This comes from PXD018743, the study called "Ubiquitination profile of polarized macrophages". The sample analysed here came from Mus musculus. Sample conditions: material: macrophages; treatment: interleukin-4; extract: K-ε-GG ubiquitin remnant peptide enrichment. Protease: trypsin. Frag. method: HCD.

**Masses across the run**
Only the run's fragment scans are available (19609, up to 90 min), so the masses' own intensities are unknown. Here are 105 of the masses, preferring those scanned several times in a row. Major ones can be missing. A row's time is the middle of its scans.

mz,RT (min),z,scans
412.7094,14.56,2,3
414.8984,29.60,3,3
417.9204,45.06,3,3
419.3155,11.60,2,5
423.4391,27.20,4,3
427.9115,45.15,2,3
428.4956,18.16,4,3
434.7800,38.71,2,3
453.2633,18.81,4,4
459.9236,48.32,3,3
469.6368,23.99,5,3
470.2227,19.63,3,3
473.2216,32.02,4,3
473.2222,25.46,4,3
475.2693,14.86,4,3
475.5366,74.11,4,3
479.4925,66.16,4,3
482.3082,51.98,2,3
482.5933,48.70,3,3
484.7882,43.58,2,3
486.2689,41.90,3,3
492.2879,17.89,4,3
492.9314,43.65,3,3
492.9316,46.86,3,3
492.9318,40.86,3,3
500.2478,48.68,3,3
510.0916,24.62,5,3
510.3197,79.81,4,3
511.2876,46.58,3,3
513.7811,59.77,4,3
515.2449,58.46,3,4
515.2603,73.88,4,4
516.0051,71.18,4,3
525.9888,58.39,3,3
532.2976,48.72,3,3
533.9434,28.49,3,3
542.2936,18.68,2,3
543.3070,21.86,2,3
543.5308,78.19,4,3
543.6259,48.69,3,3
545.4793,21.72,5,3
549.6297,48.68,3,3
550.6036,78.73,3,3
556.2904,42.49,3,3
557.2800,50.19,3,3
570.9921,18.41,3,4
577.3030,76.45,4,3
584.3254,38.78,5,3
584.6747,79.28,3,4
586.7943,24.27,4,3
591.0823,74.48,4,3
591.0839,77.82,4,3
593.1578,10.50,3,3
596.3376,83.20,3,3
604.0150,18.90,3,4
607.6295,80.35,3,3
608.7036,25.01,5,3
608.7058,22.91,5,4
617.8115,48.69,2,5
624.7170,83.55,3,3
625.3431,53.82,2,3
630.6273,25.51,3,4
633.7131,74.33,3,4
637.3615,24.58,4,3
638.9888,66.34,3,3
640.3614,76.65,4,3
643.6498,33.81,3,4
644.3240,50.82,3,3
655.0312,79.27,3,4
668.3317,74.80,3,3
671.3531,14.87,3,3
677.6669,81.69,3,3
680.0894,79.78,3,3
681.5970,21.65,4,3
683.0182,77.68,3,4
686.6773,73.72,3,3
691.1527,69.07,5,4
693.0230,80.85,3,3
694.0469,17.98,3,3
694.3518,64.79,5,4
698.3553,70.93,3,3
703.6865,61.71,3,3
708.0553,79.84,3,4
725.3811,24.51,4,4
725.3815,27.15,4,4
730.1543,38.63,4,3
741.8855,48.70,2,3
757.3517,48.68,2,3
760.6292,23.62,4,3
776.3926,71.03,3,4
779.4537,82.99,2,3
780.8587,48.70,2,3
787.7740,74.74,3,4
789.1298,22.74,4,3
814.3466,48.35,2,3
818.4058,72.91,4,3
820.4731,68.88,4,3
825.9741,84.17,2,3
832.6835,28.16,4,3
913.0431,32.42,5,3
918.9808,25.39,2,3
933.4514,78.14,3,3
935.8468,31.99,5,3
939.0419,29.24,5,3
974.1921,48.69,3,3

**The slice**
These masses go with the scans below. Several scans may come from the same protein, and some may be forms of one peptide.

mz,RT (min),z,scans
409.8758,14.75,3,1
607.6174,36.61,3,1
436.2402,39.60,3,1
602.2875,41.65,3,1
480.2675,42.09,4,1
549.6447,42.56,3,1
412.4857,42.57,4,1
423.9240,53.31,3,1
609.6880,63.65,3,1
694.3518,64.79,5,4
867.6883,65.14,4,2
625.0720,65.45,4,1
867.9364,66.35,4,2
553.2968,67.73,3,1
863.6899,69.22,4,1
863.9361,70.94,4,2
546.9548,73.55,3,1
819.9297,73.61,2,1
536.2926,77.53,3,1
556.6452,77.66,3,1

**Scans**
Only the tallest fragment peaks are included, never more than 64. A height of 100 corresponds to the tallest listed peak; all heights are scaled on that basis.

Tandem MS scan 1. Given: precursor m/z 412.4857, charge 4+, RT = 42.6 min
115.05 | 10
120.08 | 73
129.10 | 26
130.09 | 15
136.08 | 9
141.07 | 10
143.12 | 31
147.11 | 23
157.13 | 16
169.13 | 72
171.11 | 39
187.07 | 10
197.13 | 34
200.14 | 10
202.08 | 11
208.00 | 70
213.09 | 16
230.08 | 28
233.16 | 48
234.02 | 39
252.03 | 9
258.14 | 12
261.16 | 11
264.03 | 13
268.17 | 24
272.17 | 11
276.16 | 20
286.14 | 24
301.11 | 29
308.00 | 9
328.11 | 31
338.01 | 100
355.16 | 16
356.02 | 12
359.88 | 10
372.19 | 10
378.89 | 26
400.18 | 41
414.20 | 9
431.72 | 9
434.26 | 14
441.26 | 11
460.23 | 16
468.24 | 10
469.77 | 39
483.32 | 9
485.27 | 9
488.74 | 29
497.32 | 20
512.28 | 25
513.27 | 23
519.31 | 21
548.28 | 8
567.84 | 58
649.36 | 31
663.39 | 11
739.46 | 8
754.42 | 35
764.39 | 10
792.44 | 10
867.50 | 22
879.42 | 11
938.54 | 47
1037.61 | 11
Proposed peptides:
1) VADNLPVAIK(+114.04)HVEK: very high, 99%
Protein: Serine/threonine-protein kinase pim-1 (Pim1, P06803)
What each peak is: {"y1-H2O": 129.10, "y1-NH3": 130.09, "a2": 143.12, "y1": 147.11, "b2": 171.11, "a3": 258.14, "internal-PVA": 268.17, "y2": 276.16, "b3": 286.14, "internal-ADN": 301.11, "a4": 372.19, "y9³⁺": 378.89, "b4": 400.18, "internal-ADNL": 414.20, "y6²⁺": 434.26, "y7²⁺": 469.77, "a5": 485.27, "y4": 512.28, "b5": 513.27, "y8²⁺": 519.31, "y9²⁺": 567.84, "y5": 754.42, "y6": 867.50, "y7": 938.54, "y8": 1037.61}

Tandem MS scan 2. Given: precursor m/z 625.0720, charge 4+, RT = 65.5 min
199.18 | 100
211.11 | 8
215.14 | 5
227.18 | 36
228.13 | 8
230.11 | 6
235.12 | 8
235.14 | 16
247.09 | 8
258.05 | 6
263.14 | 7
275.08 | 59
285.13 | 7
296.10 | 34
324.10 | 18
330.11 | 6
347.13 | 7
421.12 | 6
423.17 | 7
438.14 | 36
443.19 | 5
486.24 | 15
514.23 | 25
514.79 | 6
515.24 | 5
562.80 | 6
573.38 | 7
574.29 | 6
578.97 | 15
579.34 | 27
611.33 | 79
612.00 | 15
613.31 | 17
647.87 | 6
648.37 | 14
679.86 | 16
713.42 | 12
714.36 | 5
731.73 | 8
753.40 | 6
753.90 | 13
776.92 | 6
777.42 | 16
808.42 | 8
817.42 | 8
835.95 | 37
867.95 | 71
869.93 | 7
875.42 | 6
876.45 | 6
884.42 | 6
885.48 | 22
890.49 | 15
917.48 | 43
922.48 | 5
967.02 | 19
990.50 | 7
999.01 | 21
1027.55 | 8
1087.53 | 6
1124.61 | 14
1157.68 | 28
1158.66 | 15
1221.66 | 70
Proposed peptides:
1) ILNC(+57.02)YVTQFHPPHIEIQM(+15.99)LK: very high, 99%
Protein: Beta-2-microglobulin (B2m, P01887)
What each peak is: {"a2": 199.18, "b2": 227.18, "internal-LN": 228.13, "internal-TQ": 230.11, "internal-YV-CO": 235.14, "internal-NC(+57.02)-CO": 247.09, "internal-YV": 263.14, "internal-NC(+57.02)": 275.08, "internal-FH": 285.13, "internal-C(+57.02)Y-CO": 296.10, "internal-C(+57.02)Y": 324.10, "internal-C(+57.02)YV": 423.17, "internal-NC(+57.02)Y": 438.14, "y9²⁺": 562.80, "b14³⁺": 574.29, "y14³⁺": 578.97, "y10²⁺": 611.33, "y15³⁺": 612.00, "y5": 648.37, "y11²⁺": 679.86, "y12²⁺": 753.40, "y6": 777.42, "y13-H2O²⁺": 808.42, "y13²⁺": 817.42, "y14-CH4SO²⁺": 835.95, "y14²⁺": 867.95, "y15-CH4SO²⁺": 885.48, "y7": 890.49, "y15²⁺": 917.48, "y16-CH4SO²⁺": 967.02, "y16-NH3²⁺": 990.50, "y16²⁺": 999.01, "y8": 1027.55, "y9": 1124.61, "y10": 1221.66}

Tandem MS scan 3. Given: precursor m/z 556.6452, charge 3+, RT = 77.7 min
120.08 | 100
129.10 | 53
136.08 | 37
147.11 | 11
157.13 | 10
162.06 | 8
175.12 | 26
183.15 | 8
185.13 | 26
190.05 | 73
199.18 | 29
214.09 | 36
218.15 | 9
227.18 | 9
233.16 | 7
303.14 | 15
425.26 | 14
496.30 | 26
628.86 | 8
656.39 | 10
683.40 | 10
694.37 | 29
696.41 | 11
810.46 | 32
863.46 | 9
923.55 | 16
Proposed peptides:
1) (+42.01)-M(+15.99)LLSK(+114.04)INSLAHLR: very high, 99%
Protein: Serine/threonine-protein kinase pim-1 (Pim1, P06803)
What each peak is: {"a1": 162.06, "y1": 175.12, "b1": 190.05, "b2": 303.14, "y3": 425.26, "y4": 496.30, "y11²⁺": 683.40, "y6": 696.41, "y7": 810.46, "y8": 923.55}

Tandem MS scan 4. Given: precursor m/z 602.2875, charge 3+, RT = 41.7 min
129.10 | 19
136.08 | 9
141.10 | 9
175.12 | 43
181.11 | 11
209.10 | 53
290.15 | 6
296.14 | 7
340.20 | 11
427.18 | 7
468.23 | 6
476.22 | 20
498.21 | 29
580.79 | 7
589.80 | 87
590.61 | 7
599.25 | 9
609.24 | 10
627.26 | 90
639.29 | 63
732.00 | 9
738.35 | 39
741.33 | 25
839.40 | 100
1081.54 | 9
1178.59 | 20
Proposed peptides:
1) HASMAEPK(+114.04)TVYWDR: very high, 99%
Protein: Beta-2-microglobulin (B2m, P01887)
What each peak is: {"immonium Y": 136.08, "y1": 175.12, "a2": 181.11, "b2": 209.10, "y2": 290.15, "b3": 296.14, "internal-PK(+114.04)": 340.20, "b4": 427.18, "y3": 476.22, "b5": 498.21, "y8-H2O²⁺": 580.79, "y8²⁺": 589.80, "b6-H2O": 609.24, "b6": 627.26, "y4": 639.29, "y5": 738.35, "y6": 839.40, "y7": 1081.54, "y8": 1178.59}

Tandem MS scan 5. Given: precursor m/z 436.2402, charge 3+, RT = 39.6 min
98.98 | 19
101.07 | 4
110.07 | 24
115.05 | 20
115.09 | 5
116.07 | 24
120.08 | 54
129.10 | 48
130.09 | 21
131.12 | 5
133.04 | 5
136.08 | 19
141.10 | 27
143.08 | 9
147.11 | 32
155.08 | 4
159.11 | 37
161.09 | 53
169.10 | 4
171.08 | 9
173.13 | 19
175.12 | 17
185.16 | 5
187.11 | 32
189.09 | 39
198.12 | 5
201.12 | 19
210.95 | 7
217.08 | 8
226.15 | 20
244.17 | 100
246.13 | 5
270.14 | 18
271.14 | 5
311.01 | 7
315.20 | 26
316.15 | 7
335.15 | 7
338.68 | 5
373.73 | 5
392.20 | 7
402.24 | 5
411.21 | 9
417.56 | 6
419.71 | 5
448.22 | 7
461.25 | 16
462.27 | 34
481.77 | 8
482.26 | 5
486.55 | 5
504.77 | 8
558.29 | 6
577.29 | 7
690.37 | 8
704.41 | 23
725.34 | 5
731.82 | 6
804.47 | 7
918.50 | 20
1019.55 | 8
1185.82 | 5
Proposed peptides:
1) TSVTDVK(+114.04)FAPK: very high, 99%
Protein: Nucleoporin SEH1 (Seh1l, Q8R2U0)
What each peak is: {"immonium F": 120.08, "y1-H2O": 129.10, "y1-NH3": 130.09, "internal-AP-CO": 141.10, "y1": 147.11, "internal-SV-CO": 159.11, "a2": 161.09, "internal-AP": 169.10, "b2-H2O": 171.08, "internal-VT-CO": 173.13, "internal-SV": 187.11, "b2": 189.09, "internal-VT": 201.12, "internal-TD": 217.08, "y2-H2O": 226.15, "y2": 244.17, "b3-H2O": 270.14, "y3": 315.20, "internal-VTD": 316.15, "y6²⁺": 402.24, "internal-K(+114.04)FA": 461.25, "y4": 462.27, "internal-TDVK(+114.04)": 558.29, "y5": 704.41, "y7": 918.50, "y8": 1019.55}

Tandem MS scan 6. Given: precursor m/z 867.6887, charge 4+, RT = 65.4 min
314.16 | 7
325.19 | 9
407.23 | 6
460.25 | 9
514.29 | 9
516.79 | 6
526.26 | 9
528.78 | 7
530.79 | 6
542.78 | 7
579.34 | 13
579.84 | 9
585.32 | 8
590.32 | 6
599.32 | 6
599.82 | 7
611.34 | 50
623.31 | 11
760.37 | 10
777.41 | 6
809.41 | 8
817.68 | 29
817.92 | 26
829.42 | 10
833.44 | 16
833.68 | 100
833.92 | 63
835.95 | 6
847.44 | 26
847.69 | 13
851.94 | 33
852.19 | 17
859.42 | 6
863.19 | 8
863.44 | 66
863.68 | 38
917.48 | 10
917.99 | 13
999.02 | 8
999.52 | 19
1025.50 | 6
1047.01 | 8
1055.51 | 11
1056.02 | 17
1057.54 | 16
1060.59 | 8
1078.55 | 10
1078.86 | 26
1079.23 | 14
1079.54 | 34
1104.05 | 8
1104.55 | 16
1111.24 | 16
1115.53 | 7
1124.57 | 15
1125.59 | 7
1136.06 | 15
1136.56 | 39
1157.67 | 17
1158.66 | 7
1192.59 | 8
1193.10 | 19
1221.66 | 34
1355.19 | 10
Compared with scan 2, the neutral mass is about 970.47 Da heavier. Shared peaks include that scan's y6, y10, y10²⁺, y15²⁺ and y16²⁺.
Proposed peptides:
1) HPPENGKPNILNC(+57.02)YVTQFHPPHIEIQM(+15.99)LK: high, 90%
Protein: Beta-2-microglobulin (B2m, P01887)
What each peak is: {"b3-H2O": 314.16, "internal-PNI": 325.19, "y3": 407.23, "internal-PENGK": 526.26, "b10²⁺": 542.78, "b11-H2O²⁺": 590.32, "b11²⁺": 599.32, "b11²⁺ 13C": 599.82, "y10²⁺": 611.34, "internal-PPENGK": 623.31, "b7": 760.37, "y6": 777.41, "p-H2O⁴⁺": 863.19, "p-NH3⁴⁺": 863.44, "p-NH3⁴⁺ 13C": 863.68, "y15²⁺": 917.48, "y15²⁺ 13C": 917.99, "y16²⁺": 999.02, "y16²⁺ 13C": 999.52, "b18²⁺": 1055.51, "y27³⁺": 1078.55, "y18-CH4SO²⁺": 1104.05, "y18-CH4SO²⁺ 13C": 1104.55, "b19-NH3²⁺": 1115.53, "y18²⁺": 1136.06, "y18²⁺ 13C": 1136.56, "y10-CH4SO": 1157.67, "y19²⁺": 1192.59, "y19²⁺ 13C": 1193.10, "y10": 1221.66}

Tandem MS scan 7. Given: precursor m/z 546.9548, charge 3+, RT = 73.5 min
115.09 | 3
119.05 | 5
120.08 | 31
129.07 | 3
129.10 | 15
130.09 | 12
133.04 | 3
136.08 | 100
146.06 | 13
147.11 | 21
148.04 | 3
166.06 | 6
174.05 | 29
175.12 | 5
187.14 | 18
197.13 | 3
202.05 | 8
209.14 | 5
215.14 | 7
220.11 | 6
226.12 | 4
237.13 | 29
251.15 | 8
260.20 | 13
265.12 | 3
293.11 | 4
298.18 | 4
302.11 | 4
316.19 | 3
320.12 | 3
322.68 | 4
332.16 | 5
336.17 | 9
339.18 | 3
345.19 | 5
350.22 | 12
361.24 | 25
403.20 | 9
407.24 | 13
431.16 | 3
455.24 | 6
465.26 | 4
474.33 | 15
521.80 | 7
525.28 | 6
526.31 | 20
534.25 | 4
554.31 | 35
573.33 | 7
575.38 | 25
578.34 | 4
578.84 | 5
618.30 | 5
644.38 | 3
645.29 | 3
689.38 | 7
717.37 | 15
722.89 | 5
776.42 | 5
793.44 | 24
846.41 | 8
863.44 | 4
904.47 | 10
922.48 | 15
Proposed peptides:
1) VHLGFYEW(+31.99)TLTLK: high, 90%
Protein: Alpha-galactosidase A (Gla, P51569)
What each peak is: {"immonium F": 120.08, "y1-H2O": 129.10, "y1-NH3": 130.09, "immonium Y": 136.08, "y1": 147.11, "internal-TL-CO": 187.14, "internal-TL-H2O": 197.13, "a2": 209.14, "internal-TL": 215.14, "b2": 237.13, "internal-HL": 251.15, "y2": 260.20, "internal-YE-CO": 265.12, "internal-YE": 293.11, "internal-TLT-H2O": 298.18, "internal-W(+31.99)T-H2O": 302.11, "internal-TLT": 316.19, "internal-W(+31.99)T": 320.12, "b3": 350.22, "y3": 361.24, "b4": 407.24, "internal-HLGF": 455.24, "y4": 474.33, "a5": 526.31, "internal-W(+31.99)TLT": 534.25, "b5": 554.31, "y5": 575.38, "a6": 689.38, "b6": 717.37, "y6-NH3": 776.42, "y6": 793.44, "b7": 846.41, "y7-H2O": 904.47, "y7": 922.48}

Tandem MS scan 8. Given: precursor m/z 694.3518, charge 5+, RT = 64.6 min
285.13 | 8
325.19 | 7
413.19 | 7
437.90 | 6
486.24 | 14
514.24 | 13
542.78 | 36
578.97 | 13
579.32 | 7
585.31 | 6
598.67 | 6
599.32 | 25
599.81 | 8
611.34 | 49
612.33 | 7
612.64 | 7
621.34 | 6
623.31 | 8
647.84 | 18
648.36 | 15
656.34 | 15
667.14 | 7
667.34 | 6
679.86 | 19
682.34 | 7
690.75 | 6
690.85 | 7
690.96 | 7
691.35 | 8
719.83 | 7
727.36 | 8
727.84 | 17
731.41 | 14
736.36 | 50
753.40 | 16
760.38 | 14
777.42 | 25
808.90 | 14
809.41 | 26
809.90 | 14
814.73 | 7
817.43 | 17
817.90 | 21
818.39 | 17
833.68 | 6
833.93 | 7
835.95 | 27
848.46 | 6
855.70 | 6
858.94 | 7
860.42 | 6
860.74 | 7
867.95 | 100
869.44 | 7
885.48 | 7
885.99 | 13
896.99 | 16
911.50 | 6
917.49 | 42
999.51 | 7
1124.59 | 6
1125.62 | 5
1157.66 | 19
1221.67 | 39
The same neutral mass as scan 6, at another charge. The peaks in common include that scan's b7, b10²⁺, b11²⁺, y6, y10, y10²⁺ and y15²⁺.
Proposed peptides:
1) HPPENGKPNILNC(+57.02)YVTQFHPPHIEIQM(+15.99)LK: high, 90%
Protein: Beta-2-microglobulin (B2m, P01887)
What each peak is: {"internal-FH": 285.13, "internal-PNI": 325.19, "internal-QFH": 413.19, "b12³⁺": 437.90, "b9²⁺": 486.24, "internal-TQFH": 514.24, "b10²⁺": 542.78, "y14³⁺": 578.97, "b11²⁺": 599.32, "y10²⁺": 611.34, "internal-PPENGK": 623.31, "b12-NH3²⁺": 647.84, "b12²⁺": 656.34, "y11²⁺": 679.86, "p-H2O⁵⁺": 690.75, "p-NH3⁵⁺": 690.96, "b13-H2O²⁺": 727.36, "b13-NH3²⁺": 727.84, "b13²⁺": 736.36, "y12²⁺": 753.40, "b7": 760.38, "y6": 777.42, "b14-H2O²⁺": 808.90, "y13²⁺": 817.43, "b14²⁺": 817.90, "y14-CH4SO²⁺": 835.95, "y14-H2O²⁺": 858.94, "y14²⁺": 867.95, "y15-CH4SO²⁺": 885.48, "y15-CH4SO²⁺ 13C": 885.99, "y15²⁺": 917.49, "y10": 1221.67}

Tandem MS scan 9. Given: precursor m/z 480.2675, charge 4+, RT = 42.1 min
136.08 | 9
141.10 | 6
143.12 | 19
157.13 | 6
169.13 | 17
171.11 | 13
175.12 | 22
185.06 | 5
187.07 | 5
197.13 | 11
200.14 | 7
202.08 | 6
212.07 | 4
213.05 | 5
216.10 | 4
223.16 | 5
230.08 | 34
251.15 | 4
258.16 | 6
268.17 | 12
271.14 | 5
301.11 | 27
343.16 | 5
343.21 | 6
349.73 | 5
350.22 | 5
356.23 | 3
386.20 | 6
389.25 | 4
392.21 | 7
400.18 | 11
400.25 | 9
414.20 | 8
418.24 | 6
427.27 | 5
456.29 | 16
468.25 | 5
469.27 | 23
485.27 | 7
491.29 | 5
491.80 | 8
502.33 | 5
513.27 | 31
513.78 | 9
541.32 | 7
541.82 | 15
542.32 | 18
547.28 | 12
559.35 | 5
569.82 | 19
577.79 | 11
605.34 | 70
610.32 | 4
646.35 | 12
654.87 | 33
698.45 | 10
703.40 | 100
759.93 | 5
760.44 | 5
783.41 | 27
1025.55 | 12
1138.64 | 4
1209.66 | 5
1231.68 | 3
Relative to scan 1, the neutral mass is about 271.13 Da heavier. Recurring here: that scan's b2, b4 and b5. Shifted by that mass: scan 1's y1 to 418.24 (y3 here), y2 to 547.28 (y4 here), y4 to 783.41 (y6 here), y5 to 1025.55 (y7 here), y6 to 1138.64 (y8 here).
Proposed peptides:
1) VADNLPVAIK(+114.04)HVEKDR: very high, 99%
Protein: Serine/threonine-protein kinase pim-1 (Pim1, P06803)
What each peak is: {"a2": 143.12, "internal-PV-CO": 169.13, "b2": 171.11, "y1": 175.12, "internal-AD": 187.07, "internal-PV": 197.13, "internal-DN-CO": 202.08, "internal-DN": 230.08, "internal-PVA": 268.17, "internal-ADN": 301.11, "internal-DNL": 343.16, "internal-IK(+114.04)": 356.23, "y6²⁺": 392.21, "b4": 400.18, "internal-ADNL": 414.20, "y3": 418.24, "internal-AIK(+114.04)": 427.27, "y11³⁺": 469.27, "a5": 485.27, "b5": 513.27, "y4": 547.28, "y8²⁺": 569.82, "y9²⁺": 605.34, "b6": 610.32, "y5": 646.35, "y10²⁺": 654.87, "y11²⁺": 703.40, "y12²⁺": 759.93, "internal-PVAIK(+114.04)H": 760.44, "y6": 783.41, "y7": 1025.55, "y8": 1138.64, "y9": 1209.66}

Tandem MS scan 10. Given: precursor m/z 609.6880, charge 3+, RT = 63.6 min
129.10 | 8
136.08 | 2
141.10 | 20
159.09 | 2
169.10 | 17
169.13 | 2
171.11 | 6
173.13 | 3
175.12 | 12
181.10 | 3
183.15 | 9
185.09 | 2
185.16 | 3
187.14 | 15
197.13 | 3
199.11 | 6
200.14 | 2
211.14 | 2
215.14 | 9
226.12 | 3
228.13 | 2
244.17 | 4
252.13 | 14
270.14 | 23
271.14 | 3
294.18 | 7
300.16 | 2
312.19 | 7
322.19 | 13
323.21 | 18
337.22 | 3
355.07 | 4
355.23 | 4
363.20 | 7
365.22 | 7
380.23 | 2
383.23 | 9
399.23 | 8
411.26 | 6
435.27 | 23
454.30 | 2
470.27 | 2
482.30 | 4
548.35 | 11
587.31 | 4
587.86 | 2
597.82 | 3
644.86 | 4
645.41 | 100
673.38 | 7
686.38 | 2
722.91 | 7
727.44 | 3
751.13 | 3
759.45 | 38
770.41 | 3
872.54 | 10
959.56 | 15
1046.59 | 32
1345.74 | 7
Proposed peptides:
1) APTIVGK(+114.04)SSLNPILFR: very high, 99%
Protein: Dolichyl-diphosphooligosaccharide--protein glycosyltransferase 48 kDa subunit (Ddost, O54734)
What each peak is: {"a2": 141.10, "b2": 169.10, "internal-PT-CO": 171.11, "y1": 175.12, "internal-PT-H2O": 181.10, "internal-PI-CO": 183.15, "internal-TI-CO": 187.14, "internal-TI-H2O": 197.13, "internal-PT": 199.11, "internal-LN-CO": 200.14, "internal-PI": 211.14, "internal-TI": 215.14, "internal-LN": 228.13, "b3-H2O": 252.13, "b3": 270.14, "internal-PTI-H2O": 294.18, "internal-GK(+114.04)": 300.16, "internal-PTI": 312.19, "y2": 322.19, "y5²⁺": 323.21, "a4": 355.23, "b4-H2O": 365.22, "y6²⁺": 380.23, "b4": 383.23, "internal-VGK(+114.04)": 399.23, "internal-PTIV": 411.26, "y3": 435.27, "a5": 454.30, "b5": 482.30, "y4": 548.35, "y10²⁺": 644.86, "y5": 645.41, "y11²⁺": 673.38, "y12²⁺": 722.91, "y6": 759.45, "y7": 872.54, "y8": 959.56, "y9": 1046.59, "y11": 1345.74}

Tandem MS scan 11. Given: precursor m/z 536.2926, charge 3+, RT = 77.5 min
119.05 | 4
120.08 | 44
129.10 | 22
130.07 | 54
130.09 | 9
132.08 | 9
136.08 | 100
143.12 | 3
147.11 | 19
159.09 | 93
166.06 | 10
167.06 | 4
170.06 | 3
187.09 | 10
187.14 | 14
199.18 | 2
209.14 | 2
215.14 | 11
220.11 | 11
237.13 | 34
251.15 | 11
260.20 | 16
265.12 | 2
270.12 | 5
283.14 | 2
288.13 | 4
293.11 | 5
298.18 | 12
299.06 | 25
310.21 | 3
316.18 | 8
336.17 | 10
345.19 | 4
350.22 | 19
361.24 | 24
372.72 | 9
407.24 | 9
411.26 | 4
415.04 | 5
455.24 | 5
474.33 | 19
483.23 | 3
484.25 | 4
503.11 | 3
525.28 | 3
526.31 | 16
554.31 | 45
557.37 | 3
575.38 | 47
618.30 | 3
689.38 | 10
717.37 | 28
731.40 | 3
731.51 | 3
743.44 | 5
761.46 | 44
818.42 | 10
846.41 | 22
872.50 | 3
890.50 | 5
Against scan 7, the neutral mass is about 31.99 Da lighter. Shared peaks include scan 7's b5, b6, b7, y1, y2, y3, y4 and y5. Shifted by that mass: scan 7's y6 to 761.46, y7 to 890.50.
Proposed peptides:
1) VHLGFYEWTLTLK: very high, 99%
Protein: Alpha-galactosidase A (Gla, P51569)
What each peak is: {"immonium F": 120.08, "y1-H2O": 129.10, "y1-NH3": 130.09, "immonium Y": 136.08, "y1": 147.11, "immonium W": 159.09, "internal-TL-CO": 187.14, "a2": 209.14, "internal-TL": 215.14, "b2": 237.13, "internal-HL": 251.15, "y2": 260.20, "internal-YE-CO": 265.12, "internal-WT-H2O": 270.12, "internal-WT": 288.13, "internal-YE": 293.11, "internal-TLT-H2O": 298.18, "internal-TLT": 316.18, "b3": 350.22, "y3": 361.24, "y6-NH3²⁺": 372.72, "b4": 407.24, "internal-HLGF": 455.24, "y4": 474.33, "a5": 526.31, "b5": 554.31, "y5-H2O": 557.37, "y5": 575.38, "a6": 689.38, "b6": 717.37, "y6-H2O": 743.44, "y6": 761.46, "a7": 818.42, "b7": 846.41, "y7-H2O": 872.50, "y7": 890.50}

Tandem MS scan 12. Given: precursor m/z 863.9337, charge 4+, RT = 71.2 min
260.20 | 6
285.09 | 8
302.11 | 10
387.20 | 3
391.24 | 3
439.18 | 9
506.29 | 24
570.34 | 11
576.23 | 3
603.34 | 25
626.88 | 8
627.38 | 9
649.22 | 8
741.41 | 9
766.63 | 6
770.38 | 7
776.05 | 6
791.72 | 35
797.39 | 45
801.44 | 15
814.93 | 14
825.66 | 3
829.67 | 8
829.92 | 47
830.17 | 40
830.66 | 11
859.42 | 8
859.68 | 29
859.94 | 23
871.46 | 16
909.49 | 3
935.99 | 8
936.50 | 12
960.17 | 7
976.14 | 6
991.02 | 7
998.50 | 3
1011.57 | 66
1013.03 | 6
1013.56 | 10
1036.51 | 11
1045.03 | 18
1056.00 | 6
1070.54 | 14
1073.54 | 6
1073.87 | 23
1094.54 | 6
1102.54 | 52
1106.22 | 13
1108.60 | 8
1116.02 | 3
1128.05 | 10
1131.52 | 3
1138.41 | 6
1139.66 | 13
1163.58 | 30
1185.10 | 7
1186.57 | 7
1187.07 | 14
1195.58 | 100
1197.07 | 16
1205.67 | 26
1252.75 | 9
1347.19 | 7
Proposed peptides:
1) HPPEN(+0.98)GKPNILNC(+57.02)YVTQFHPPHIEIQMLK: very low, 35%
2) HPPENGKPNILN(+0.98)C(+57.02)YVTQFHPPHIEIQMLK: very low, 25%
3) HPPENGKPN(+0.98)ILNC(+57.02)YVTQFHPPHIEIQMLK: very low, 10%
4) something else: very low, 30%
Protein: Beta-2-microglobulin (B2m, P01887), if the peptide is right
What each peak is (best match): {"y2": 260.20, "y3": 391.24, "internal-PPEN(+0.98)": 439.18, "y8²⁺": 506.29, "b5": 576.23, "y10²⁺": 603.34, "y28⁴⁺": 829.67, "p-H2O⁴⁺": 859.42, "p-NH3⁴⁺": 859.68, "p-NH3⁴⁺ 13C": 859.94, "y15²⁺": 909.49, "y16²⁺": 991.02, "y8": 1011.57, "b18²⁺": 1056.00, "y27³⁺": 1073.54, "y27³⁺ 13C": 1073.87, "y9": 1108.60, "b19-NH3²⁺": 1116.02, "y18²⁺": 1128.05, "y10": 1205.67}

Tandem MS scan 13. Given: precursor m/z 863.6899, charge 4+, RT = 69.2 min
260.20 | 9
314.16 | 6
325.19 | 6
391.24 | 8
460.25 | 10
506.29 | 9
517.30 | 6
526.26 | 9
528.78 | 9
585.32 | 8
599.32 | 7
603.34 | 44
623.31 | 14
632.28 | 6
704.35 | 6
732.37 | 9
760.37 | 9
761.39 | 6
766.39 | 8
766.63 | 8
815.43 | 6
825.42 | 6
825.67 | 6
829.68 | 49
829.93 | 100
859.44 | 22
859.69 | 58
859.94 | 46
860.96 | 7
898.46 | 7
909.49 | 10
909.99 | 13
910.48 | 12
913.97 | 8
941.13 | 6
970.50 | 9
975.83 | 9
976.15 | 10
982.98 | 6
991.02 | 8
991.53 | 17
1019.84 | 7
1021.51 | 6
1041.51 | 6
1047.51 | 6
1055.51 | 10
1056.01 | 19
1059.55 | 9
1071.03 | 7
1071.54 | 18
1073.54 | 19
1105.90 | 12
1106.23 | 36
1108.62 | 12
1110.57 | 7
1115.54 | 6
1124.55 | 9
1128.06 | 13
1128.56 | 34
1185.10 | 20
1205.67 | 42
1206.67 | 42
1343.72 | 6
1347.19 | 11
Compared with scan 8, this peptide measures about 15.99 Da lighter. The peaks in common include that scan's b7 and b11²⁺. Shifted by that mass, divided by the ion's charge: scan 8's y10 to 1205.67, y10²⁺ to 603.34, y14²⁺ to 859.94, y15²⁺ to 909.49.
Proposed peptides:
1) HPPENGKPNILNC(+57.02)YVTQFHPPHIEIQMLK: high, 90%
Protein: Beta-2-microglobulin (B2m, P01887)
What each peak is: {"y2": 260.20, "b3-H2O": 314.16, "internal-PNI": 325.19, "y3": 391.24, "y8²⁺": 506.29, "internal-PENGK": 526.26, "b11²⁺": 599.32, "y10²⁺": 603.34, "internal-PPENGK": 623.31, "b6": 632.28, "b7": 760.37, "p-NH3⁴⁺": 859.44, "p-NH3⁴⁺ 13C": 859.69, "y14²⁺": 859.94, "y15²⁺": 909.49, "y15²⁺ 13C": 909.99, "y16²⁺": 991.02, "y16²⁺ 13C": 991.53, "b18²⁺": 1055.51, "b18²⁺ 13C": 1056.01, "y17²⁺": 1071.03, "y9": 1108.62, "b19-NH3²⁺": 1115.54, "y18²⁺": 1128.06, "y18²⁺ 13C": 1128.56, "y10": 1205.67, "y10 13C": 1206.67}

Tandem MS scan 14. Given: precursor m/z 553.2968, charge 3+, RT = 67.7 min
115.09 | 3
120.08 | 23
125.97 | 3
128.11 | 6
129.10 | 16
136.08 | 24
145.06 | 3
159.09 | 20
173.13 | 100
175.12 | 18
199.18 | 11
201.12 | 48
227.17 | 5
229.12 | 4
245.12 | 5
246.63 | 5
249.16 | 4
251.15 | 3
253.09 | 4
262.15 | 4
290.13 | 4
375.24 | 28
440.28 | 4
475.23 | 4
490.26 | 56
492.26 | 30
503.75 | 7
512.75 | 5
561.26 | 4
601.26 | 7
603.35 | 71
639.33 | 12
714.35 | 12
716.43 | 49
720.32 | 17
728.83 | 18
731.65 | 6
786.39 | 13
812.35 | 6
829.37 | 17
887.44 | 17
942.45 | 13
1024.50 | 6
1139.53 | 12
Proposed peptides:
1) DIK(+114.04)DENILIDLSR: very high, 99%
Protein: Serine/threonine-protein kinase pim-1 (Pim1, P06803)
What each peak is: {"y1": 175.12, "internal-IL-CO": 199.18, "a2": 201.12, "internal-IL": 227.17, "b2": 229.12, "y2-NH3": 245.12, "y2": 262.15, "y3": 375.24, "y4": 490.26, "internal-K(+114.04)DEN": 601.26, "y5": 603.35, "y6": 716.43, "b6-NH3": 812.35, "b6": 829.37, "b7": 942.45}

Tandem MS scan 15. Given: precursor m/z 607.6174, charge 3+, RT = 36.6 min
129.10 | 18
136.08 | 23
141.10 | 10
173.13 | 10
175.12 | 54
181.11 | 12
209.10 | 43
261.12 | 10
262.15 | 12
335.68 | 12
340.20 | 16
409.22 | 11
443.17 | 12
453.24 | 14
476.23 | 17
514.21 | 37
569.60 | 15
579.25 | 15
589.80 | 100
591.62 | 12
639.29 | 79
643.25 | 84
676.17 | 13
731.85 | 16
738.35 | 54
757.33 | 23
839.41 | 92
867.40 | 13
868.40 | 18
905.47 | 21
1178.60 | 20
Relative to scan 4, this peptide measures about 15.99 Da heavier. Shared peaks include scan 4's b2, y1, y3, y4, y5, y6, y8 and y8²⁺. Moved by the same mass: that scan's b4 to 443.17, b5 to 514.21, b6 to 643.25.
Proposed peptides:
1) HASM(+15.99)AEPK(+114.04)TVYWDR: very high, 99%
Protein: Beta-2-microglobulin (B2m, P01887)
What each peak is: {"immonium Y": 136.08, "y1": 175.12, "a2": 181.11, "b2": 209.10, "internal-PK(+114.04)": 340.20, "b4": 443.17, "y3": 476.23, "b5": 514.21, "b6-CH4SO": 579.25, "y8²⁺": 589.80, "y4": 639.29, "b6": 643.25, "y5": 738.35, "y6": 839.41, "y8": 1178.60}

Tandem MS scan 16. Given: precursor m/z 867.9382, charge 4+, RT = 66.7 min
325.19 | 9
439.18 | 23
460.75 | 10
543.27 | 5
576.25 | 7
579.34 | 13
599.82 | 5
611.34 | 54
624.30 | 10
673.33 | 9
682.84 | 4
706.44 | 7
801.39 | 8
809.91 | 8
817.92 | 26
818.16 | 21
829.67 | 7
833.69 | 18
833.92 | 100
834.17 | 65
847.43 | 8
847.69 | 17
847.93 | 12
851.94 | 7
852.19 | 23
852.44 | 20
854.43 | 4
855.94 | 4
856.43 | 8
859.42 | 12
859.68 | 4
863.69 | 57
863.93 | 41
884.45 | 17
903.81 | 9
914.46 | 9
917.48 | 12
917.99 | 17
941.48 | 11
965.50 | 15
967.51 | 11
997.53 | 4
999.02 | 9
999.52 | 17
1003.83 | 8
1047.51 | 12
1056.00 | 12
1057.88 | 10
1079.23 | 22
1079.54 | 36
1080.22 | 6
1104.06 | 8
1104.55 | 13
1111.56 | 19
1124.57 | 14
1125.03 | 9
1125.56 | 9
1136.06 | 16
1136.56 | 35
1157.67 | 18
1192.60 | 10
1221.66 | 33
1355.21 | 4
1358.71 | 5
Compared with scan 6, the neutral mass is about 1.00 Da heavier. Recurring here: that scan's y10, y10²⁺, y15²⁺, y16²⁺, y18²⁺ and y19²⁺. Shifted by that mass, divided by the ion's charge: that scan's b10²⁺ to 543.27, b11²⁺ to 599.82, b18²⁺ to 1056.00.
Proposed peptides:
1) HPPEN(+0.98)GKPNILNC(+57.02)YVTQFHPPHIEIQM(+15.99)LK: moderate, 65%
2) something else: very low, 35%
Protein: Beta-2-microglobulin (B2m, P01887), if the peptide is right
What each peak is: {"internal-PNI": 325.19, "internal-PPEN(+0.98)": 439.18, "b10²⁺": 543.27, "b5": 576.25, "y10-CH4SO²⁺": 579.34, "b11²⁺": 599.82, "y10²⁺": 611.34, "internal-PPEN(+0.98)GK": 624.30, "p-CH4SO⁴⁺": 851.94, "p-CH4SO⁴⁺ 13C": 852.19, "p-CH4SO⁴⁺ 13C2": 852.44, "p-NH3⁴⁺": 863.69, "p-NH3⁴⁺ 13C": 863.93, "y15²⁺": 917.48, "y15²⁺ 13C": 917.99, "y16²⁺": 999.02, "y16²⁺ 13C": 999.52, "b18²⁺": 1056.00, "y18-CH4SO²⁺": 1104.06, "y18-CH4SO²⁺ 13C": 1104.55, "y18²⁺": 1136.06, "y18²⁺ 13C": 1136.56, "y10-CH4SO": 1157.67, "y19²⁺": 1192.60, "y10": 1221.66, "y11": 1358.71}

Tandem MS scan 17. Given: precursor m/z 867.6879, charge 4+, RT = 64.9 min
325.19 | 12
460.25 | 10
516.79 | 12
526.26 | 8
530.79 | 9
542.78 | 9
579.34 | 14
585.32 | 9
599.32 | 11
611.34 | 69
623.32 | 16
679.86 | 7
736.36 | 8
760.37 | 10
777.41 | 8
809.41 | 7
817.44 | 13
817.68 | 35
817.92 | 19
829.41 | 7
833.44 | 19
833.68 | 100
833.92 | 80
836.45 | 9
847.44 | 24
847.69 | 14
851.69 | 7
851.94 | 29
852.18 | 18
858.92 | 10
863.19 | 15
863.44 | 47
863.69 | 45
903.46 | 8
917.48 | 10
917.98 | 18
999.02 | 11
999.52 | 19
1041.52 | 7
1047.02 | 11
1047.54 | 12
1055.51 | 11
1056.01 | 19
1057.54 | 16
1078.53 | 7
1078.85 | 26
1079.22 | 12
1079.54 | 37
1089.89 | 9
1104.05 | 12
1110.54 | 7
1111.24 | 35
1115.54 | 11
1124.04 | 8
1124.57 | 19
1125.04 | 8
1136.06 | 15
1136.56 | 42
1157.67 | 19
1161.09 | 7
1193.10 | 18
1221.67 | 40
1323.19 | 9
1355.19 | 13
Same neutral mass as scan 8, in a different charge state and at about the same time. Shared peaks include that scan's b11²⁺, b13²⁺, y6, y10, y10²⁺, y11²⁺, y13²⁺ and y15²⁺.
Proposed peptides:
1) HPPENGKPNILNC(+57.02)YVTQFHPPHIEIQM(+15.99)LK: high, 90%
Protein: Beta-2-microglobulin (B2m, P01887)
What each peak is: {"internal-PNI": 325.19, "internal-PENGK": 526.26, "b10²⁺": 542.78, "y10-CH4SO²⁺": 579.34, "b11²⁺": 599.32, "y10²⁺": 611.34, "internal-PPENGK": 623.32, "y11²⁺": 679.86, "b13²⁺": 736.36, "b7": 760.37, "y6": 777.41, "y13²⁺": 817.44, "p-CH4SO⁴⁺": 851.69, "b15-NH3²⁺": 858.92, "p-H2O⁴⁺": 863.19, "p-NH3⁴⁺": 863.44, "p-NH3⁴⁺ 13C": 863.69, "y22³⁺": 903.46, "y15²⁺": 917.48, "y15²⁺ 13C": 917.98, "y16²⁺": 999.02, "y16²⁺ 13C": 999.52, "b18²⁺": 1055.51, "b18²⁺ 13C": 1056.01, "y27³⁺": 1078.53, "y18-CH4SO²⁺": 1104.05, "b19-NH3²⁺": 1115.54, "b19²⁺": 1124.04, "y18²⁺": 1136.06, "y10-CH4SO": 1157.67, "y10": 1221.67}

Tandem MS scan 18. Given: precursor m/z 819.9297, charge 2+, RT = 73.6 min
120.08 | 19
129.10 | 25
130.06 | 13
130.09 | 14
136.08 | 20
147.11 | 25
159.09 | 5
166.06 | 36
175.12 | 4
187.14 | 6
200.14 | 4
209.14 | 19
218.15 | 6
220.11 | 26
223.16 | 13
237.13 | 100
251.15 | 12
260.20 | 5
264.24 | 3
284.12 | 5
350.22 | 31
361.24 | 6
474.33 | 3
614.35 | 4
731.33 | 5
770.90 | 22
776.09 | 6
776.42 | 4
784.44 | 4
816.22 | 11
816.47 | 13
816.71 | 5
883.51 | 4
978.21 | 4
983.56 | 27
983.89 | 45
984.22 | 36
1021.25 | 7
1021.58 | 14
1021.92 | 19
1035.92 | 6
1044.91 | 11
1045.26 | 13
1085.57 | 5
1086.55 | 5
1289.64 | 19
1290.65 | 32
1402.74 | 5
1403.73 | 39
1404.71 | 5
The same neutral mass as scan 7, at another charge and at about the same time. Recurring here: that scan's b2, b3, y1, y2, y3 and y4.
Proposed peptides:
1) VHLGFYEW(+31.99)TLTLK: high, 85%
2) something else: very low, 15%
Protein: Alpha-galactosidase A (Gla, P51569)
What each peak is: {"immonium F": 120.08, "y1-H2O": 129.10, "y1-NH3": 130.09, "immonium Y": 136.08, "y1": 147.11, "immonium W": 159.09, "a2": 209.14, "b2": 237.13, "y2": 260.20, "b3": 350.22, "y3": 361.24, "y4": 474.33, "y6-NH3": 776.42, "y10": 1289.64}

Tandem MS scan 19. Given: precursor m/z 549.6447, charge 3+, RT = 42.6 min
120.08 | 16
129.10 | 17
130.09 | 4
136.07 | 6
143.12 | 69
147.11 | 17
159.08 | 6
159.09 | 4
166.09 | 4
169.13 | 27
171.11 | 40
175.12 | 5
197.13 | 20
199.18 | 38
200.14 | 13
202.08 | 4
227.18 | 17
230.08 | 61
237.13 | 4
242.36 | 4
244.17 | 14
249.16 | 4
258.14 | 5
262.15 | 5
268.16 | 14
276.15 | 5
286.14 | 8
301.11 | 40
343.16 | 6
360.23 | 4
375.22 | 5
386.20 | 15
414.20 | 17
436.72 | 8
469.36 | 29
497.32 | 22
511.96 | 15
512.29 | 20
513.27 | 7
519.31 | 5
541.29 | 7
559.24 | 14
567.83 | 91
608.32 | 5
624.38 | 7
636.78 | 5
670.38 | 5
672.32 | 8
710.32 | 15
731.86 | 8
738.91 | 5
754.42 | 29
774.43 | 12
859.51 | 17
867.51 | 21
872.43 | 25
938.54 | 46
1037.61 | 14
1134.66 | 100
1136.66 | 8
Same neutral mass as scan 1, in a different charge state and at about the same time. Shared peaks include that scan's y2, y4, y5, y6, y7, y8, y8²⁺ and y9²⁺.
Proposed peptides:
1) VADNLPVAIK(+114.04)HVEK: very high, 99%
Protein: Serine/threonine-protein kinase pim-1 (Pim1, P06803)
What each peak is: {"y1-H2O": 129.10, "y1-NH3": 130.09, "a2": 143.12, "y1": 147.11, "internal-PV-CO": 169.13, "b2": 171.11, "internal-PV": 197.13, "internal-DN-CO": 202.08, "internal-DN": 230.08, "internal-HV": 237.13, "a3": 258.14, "internal-PVA": 268.16, "y2": 276.15, "b3": 286.14, "internal-ADN": 301.11, "internal-DNL": 343.16, "y3": 375.22, "internal-ADNL": 414.20, "y4": 512.29, "b5": 513.27, "y8²⁺": 519.31, "y9²⁺": 567.83, "internal-K(+114.04)HVE": 608.32, "y10²⁺": 624.38, "y12²⁺": 738.91, "y5": 754.42, "y13²⁺": 774.43, "y6": 867.51, "y7": 938.54, "y8": 1037.61, "y9": 1134.66}

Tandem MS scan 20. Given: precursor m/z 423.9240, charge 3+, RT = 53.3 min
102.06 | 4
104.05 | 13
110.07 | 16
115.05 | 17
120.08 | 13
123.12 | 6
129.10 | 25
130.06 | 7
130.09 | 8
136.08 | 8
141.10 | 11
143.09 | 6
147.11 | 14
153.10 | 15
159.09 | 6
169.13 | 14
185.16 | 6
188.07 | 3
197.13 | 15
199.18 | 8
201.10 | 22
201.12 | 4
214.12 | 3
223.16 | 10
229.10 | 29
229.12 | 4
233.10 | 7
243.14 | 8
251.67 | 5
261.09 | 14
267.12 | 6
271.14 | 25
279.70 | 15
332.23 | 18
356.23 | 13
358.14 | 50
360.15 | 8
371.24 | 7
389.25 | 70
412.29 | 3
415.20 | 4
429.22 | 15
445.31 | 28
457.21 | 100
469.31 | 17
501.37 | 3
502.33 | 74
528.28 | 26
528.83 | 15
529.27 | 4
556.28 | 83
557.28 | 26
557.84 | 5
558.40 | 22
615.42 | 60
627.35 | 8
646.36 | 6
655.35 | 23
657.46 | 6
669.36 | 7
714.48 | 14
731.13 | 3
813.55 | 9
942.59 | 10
Proposed peptides:
1) VPMEVVLLK(+114.04)K: very high, 99%
Protein: Serine/threonine-protein kinase pim-1 (Pim1, P06803)
What each peak is: {"immonium E": 102.06, "immonium M": 104.05, "y1-H2O": 129.10, "y1-NH3": 130.09, "y1": 147.11, "a2": 169.13, "b2": 197.13, "internal-PM-CO": 201.10, "internal-EV-CO": 201.12, "internal-PM": 229.10, "internal-EV": 229.12, "internal-ME-CO": 233.10, "y3²⁺": 251.67, "internal-ME": 261.09, "internal-LK(+114.04)": 356.23, "internal-PME": 358.14, "y2-H2O": 371.24, "y2": 389.25, "a4": 429.22, "b4": 457.21, "internal-LLK(+114.04)": 469.31, "y3": 502.33, "a5": 528.28, "b5": 556.28, "y4": 615.42, "a6": 627.35, "b6": 655.35, "internal-PMEVVL": 669.36, "y5": 714.48, "y6": 813.55}

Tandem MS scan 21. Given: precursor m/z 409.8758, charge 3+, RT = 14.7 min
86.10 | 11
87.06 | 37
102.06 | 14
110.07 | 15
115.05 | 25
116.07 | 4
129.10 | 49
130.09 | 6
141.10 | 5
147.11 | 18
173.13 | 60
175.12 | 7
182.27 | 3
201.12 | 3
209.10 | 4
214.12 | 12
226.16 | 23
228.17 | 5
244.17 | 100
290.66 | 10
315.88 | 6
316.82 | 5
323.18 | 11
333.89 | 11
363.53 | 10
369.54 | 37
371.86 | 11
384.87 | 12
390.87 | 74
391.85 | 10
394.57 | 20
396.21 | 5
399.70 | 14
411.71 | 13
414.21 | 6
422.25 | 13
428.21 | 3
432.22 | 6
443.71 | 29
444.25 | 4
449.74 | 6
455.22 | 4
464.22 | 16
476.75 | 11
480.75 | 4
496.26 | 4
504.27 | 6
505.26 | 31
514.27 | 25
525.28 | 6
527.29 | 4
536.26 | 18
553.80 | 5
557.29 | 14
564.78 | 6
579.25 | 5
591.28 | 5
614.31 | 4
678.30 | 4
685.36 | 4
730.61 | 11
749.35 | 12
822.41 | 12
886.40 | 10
Proposed peptides:
1) VK(+114.04)HASM(+15.99)AEPK: very high, 99%
Protein: Beta-2-microglobulin (B2m, P01887)
What each peak is: {"immonium E": 102.06, "immonium H": 110.07, "y1-H2O": 129.10, "y1-NH3": 130.09, "y1": 147.11, "y2-H2O": 226.16, "y2": 244.17, "y8-CH4SO²⁺": 411.71, "b7²⁺": 428.21, "y8²⁺": 443.71, "y4": 444.25, "y9²⁺": 564.78, "y5": 591.28, "p²⁺": 614.31, "y6": 678.30, "y7-CH4SO": 685.36, "y7": 749.35, "y8-CH4SO": 822.41, "y8": 886.40}

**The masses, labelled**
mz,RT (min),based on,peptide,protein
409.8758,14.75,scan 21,VK(+114.04)HASM(+15.99)AEPK,B2m
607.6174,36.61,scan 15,HASM(+15.99)AEPK(+114.04)TVYWDR,B2m
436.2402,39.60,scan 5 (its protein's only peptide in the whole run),TSVTDVK(+114.04)FAPK,Seh1l (rests on one peptide)
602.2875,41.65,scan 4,HASMAEPK(+114.04)TVYWDR,B2m
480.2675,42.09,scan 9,VADNLPVAIK(+114.04)HVEKDR,Pim1
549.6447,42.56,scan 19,VADNLPVAIK(+114.04)HVEK,Pim1
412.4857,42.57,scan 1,VADNLPVAIK(+114.04)HVEK,Pim1
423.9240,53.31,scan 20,VPMEVVLLK(+114.04)K,Pim1
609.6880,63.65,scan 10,APTIVGK(+114.04)SSLNPILFR,Ddost
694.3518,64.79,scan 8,HPPENGKPNILNC(+57.02)YVTQFHPPHIEIQM(+15.99)LK,B2m
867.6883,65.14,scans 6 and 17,HPPENGKPNILNC(+57.02)YVTQFHPPHIEIQM(+15.99)LK,B2m
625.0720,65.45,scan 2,ILNC(+57.02)YVTQFHPPHIEIQM(+15.99)LK,B2m
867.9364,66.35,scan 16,HPPEN(+0.98)GKPNILNC(+57.02)YVTQFHPPHIEIQM(+15.99)LK (uncertain),"B2m, if the peptide is right"
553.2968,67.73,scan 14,DIK(+114.04)DENILIDLSR,Pim1
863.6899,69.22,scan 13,HPPENGKPNILNC(+57.02)YVTQFHPPHIEIQMLK,B2m
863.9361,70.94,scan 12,HPPEN(+0.98)GKPNILNC(+57.02)YVTQFHPPHIEIQMLK (only a guess),"B2m, if the peptide is right"
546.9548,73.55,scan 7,VHLGFYEW(+31.99)TLTLK,Gla
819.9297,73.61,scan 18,VHLGFYEW(+31.99)TLTLK,Gla
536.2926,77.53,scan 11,VHLGFYEWTLTLK,Gla
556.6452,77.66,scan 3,(+42.01)-M(+15.99)LLSK(+114.04)INSLAHLR,Pim1

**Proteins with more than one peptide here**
- Scans 1, 3, 9, 14, 19 and 20: 5 peptides of Serine/threonine-protein kinase pim-1 (Pim1, P06803). These scans cover residues 1-13, 58-73, 86-95 and 167-179 of its 313 residues.
- Scans 2, 4, 6, 8, 13, 15, 17 and 21: 4 peptides of Beta-2-microglobulin (B2m, P01887). These scans cover residues 33-61 and 102-117 of its 119 residues. Scans 12 and 16 may belong here too.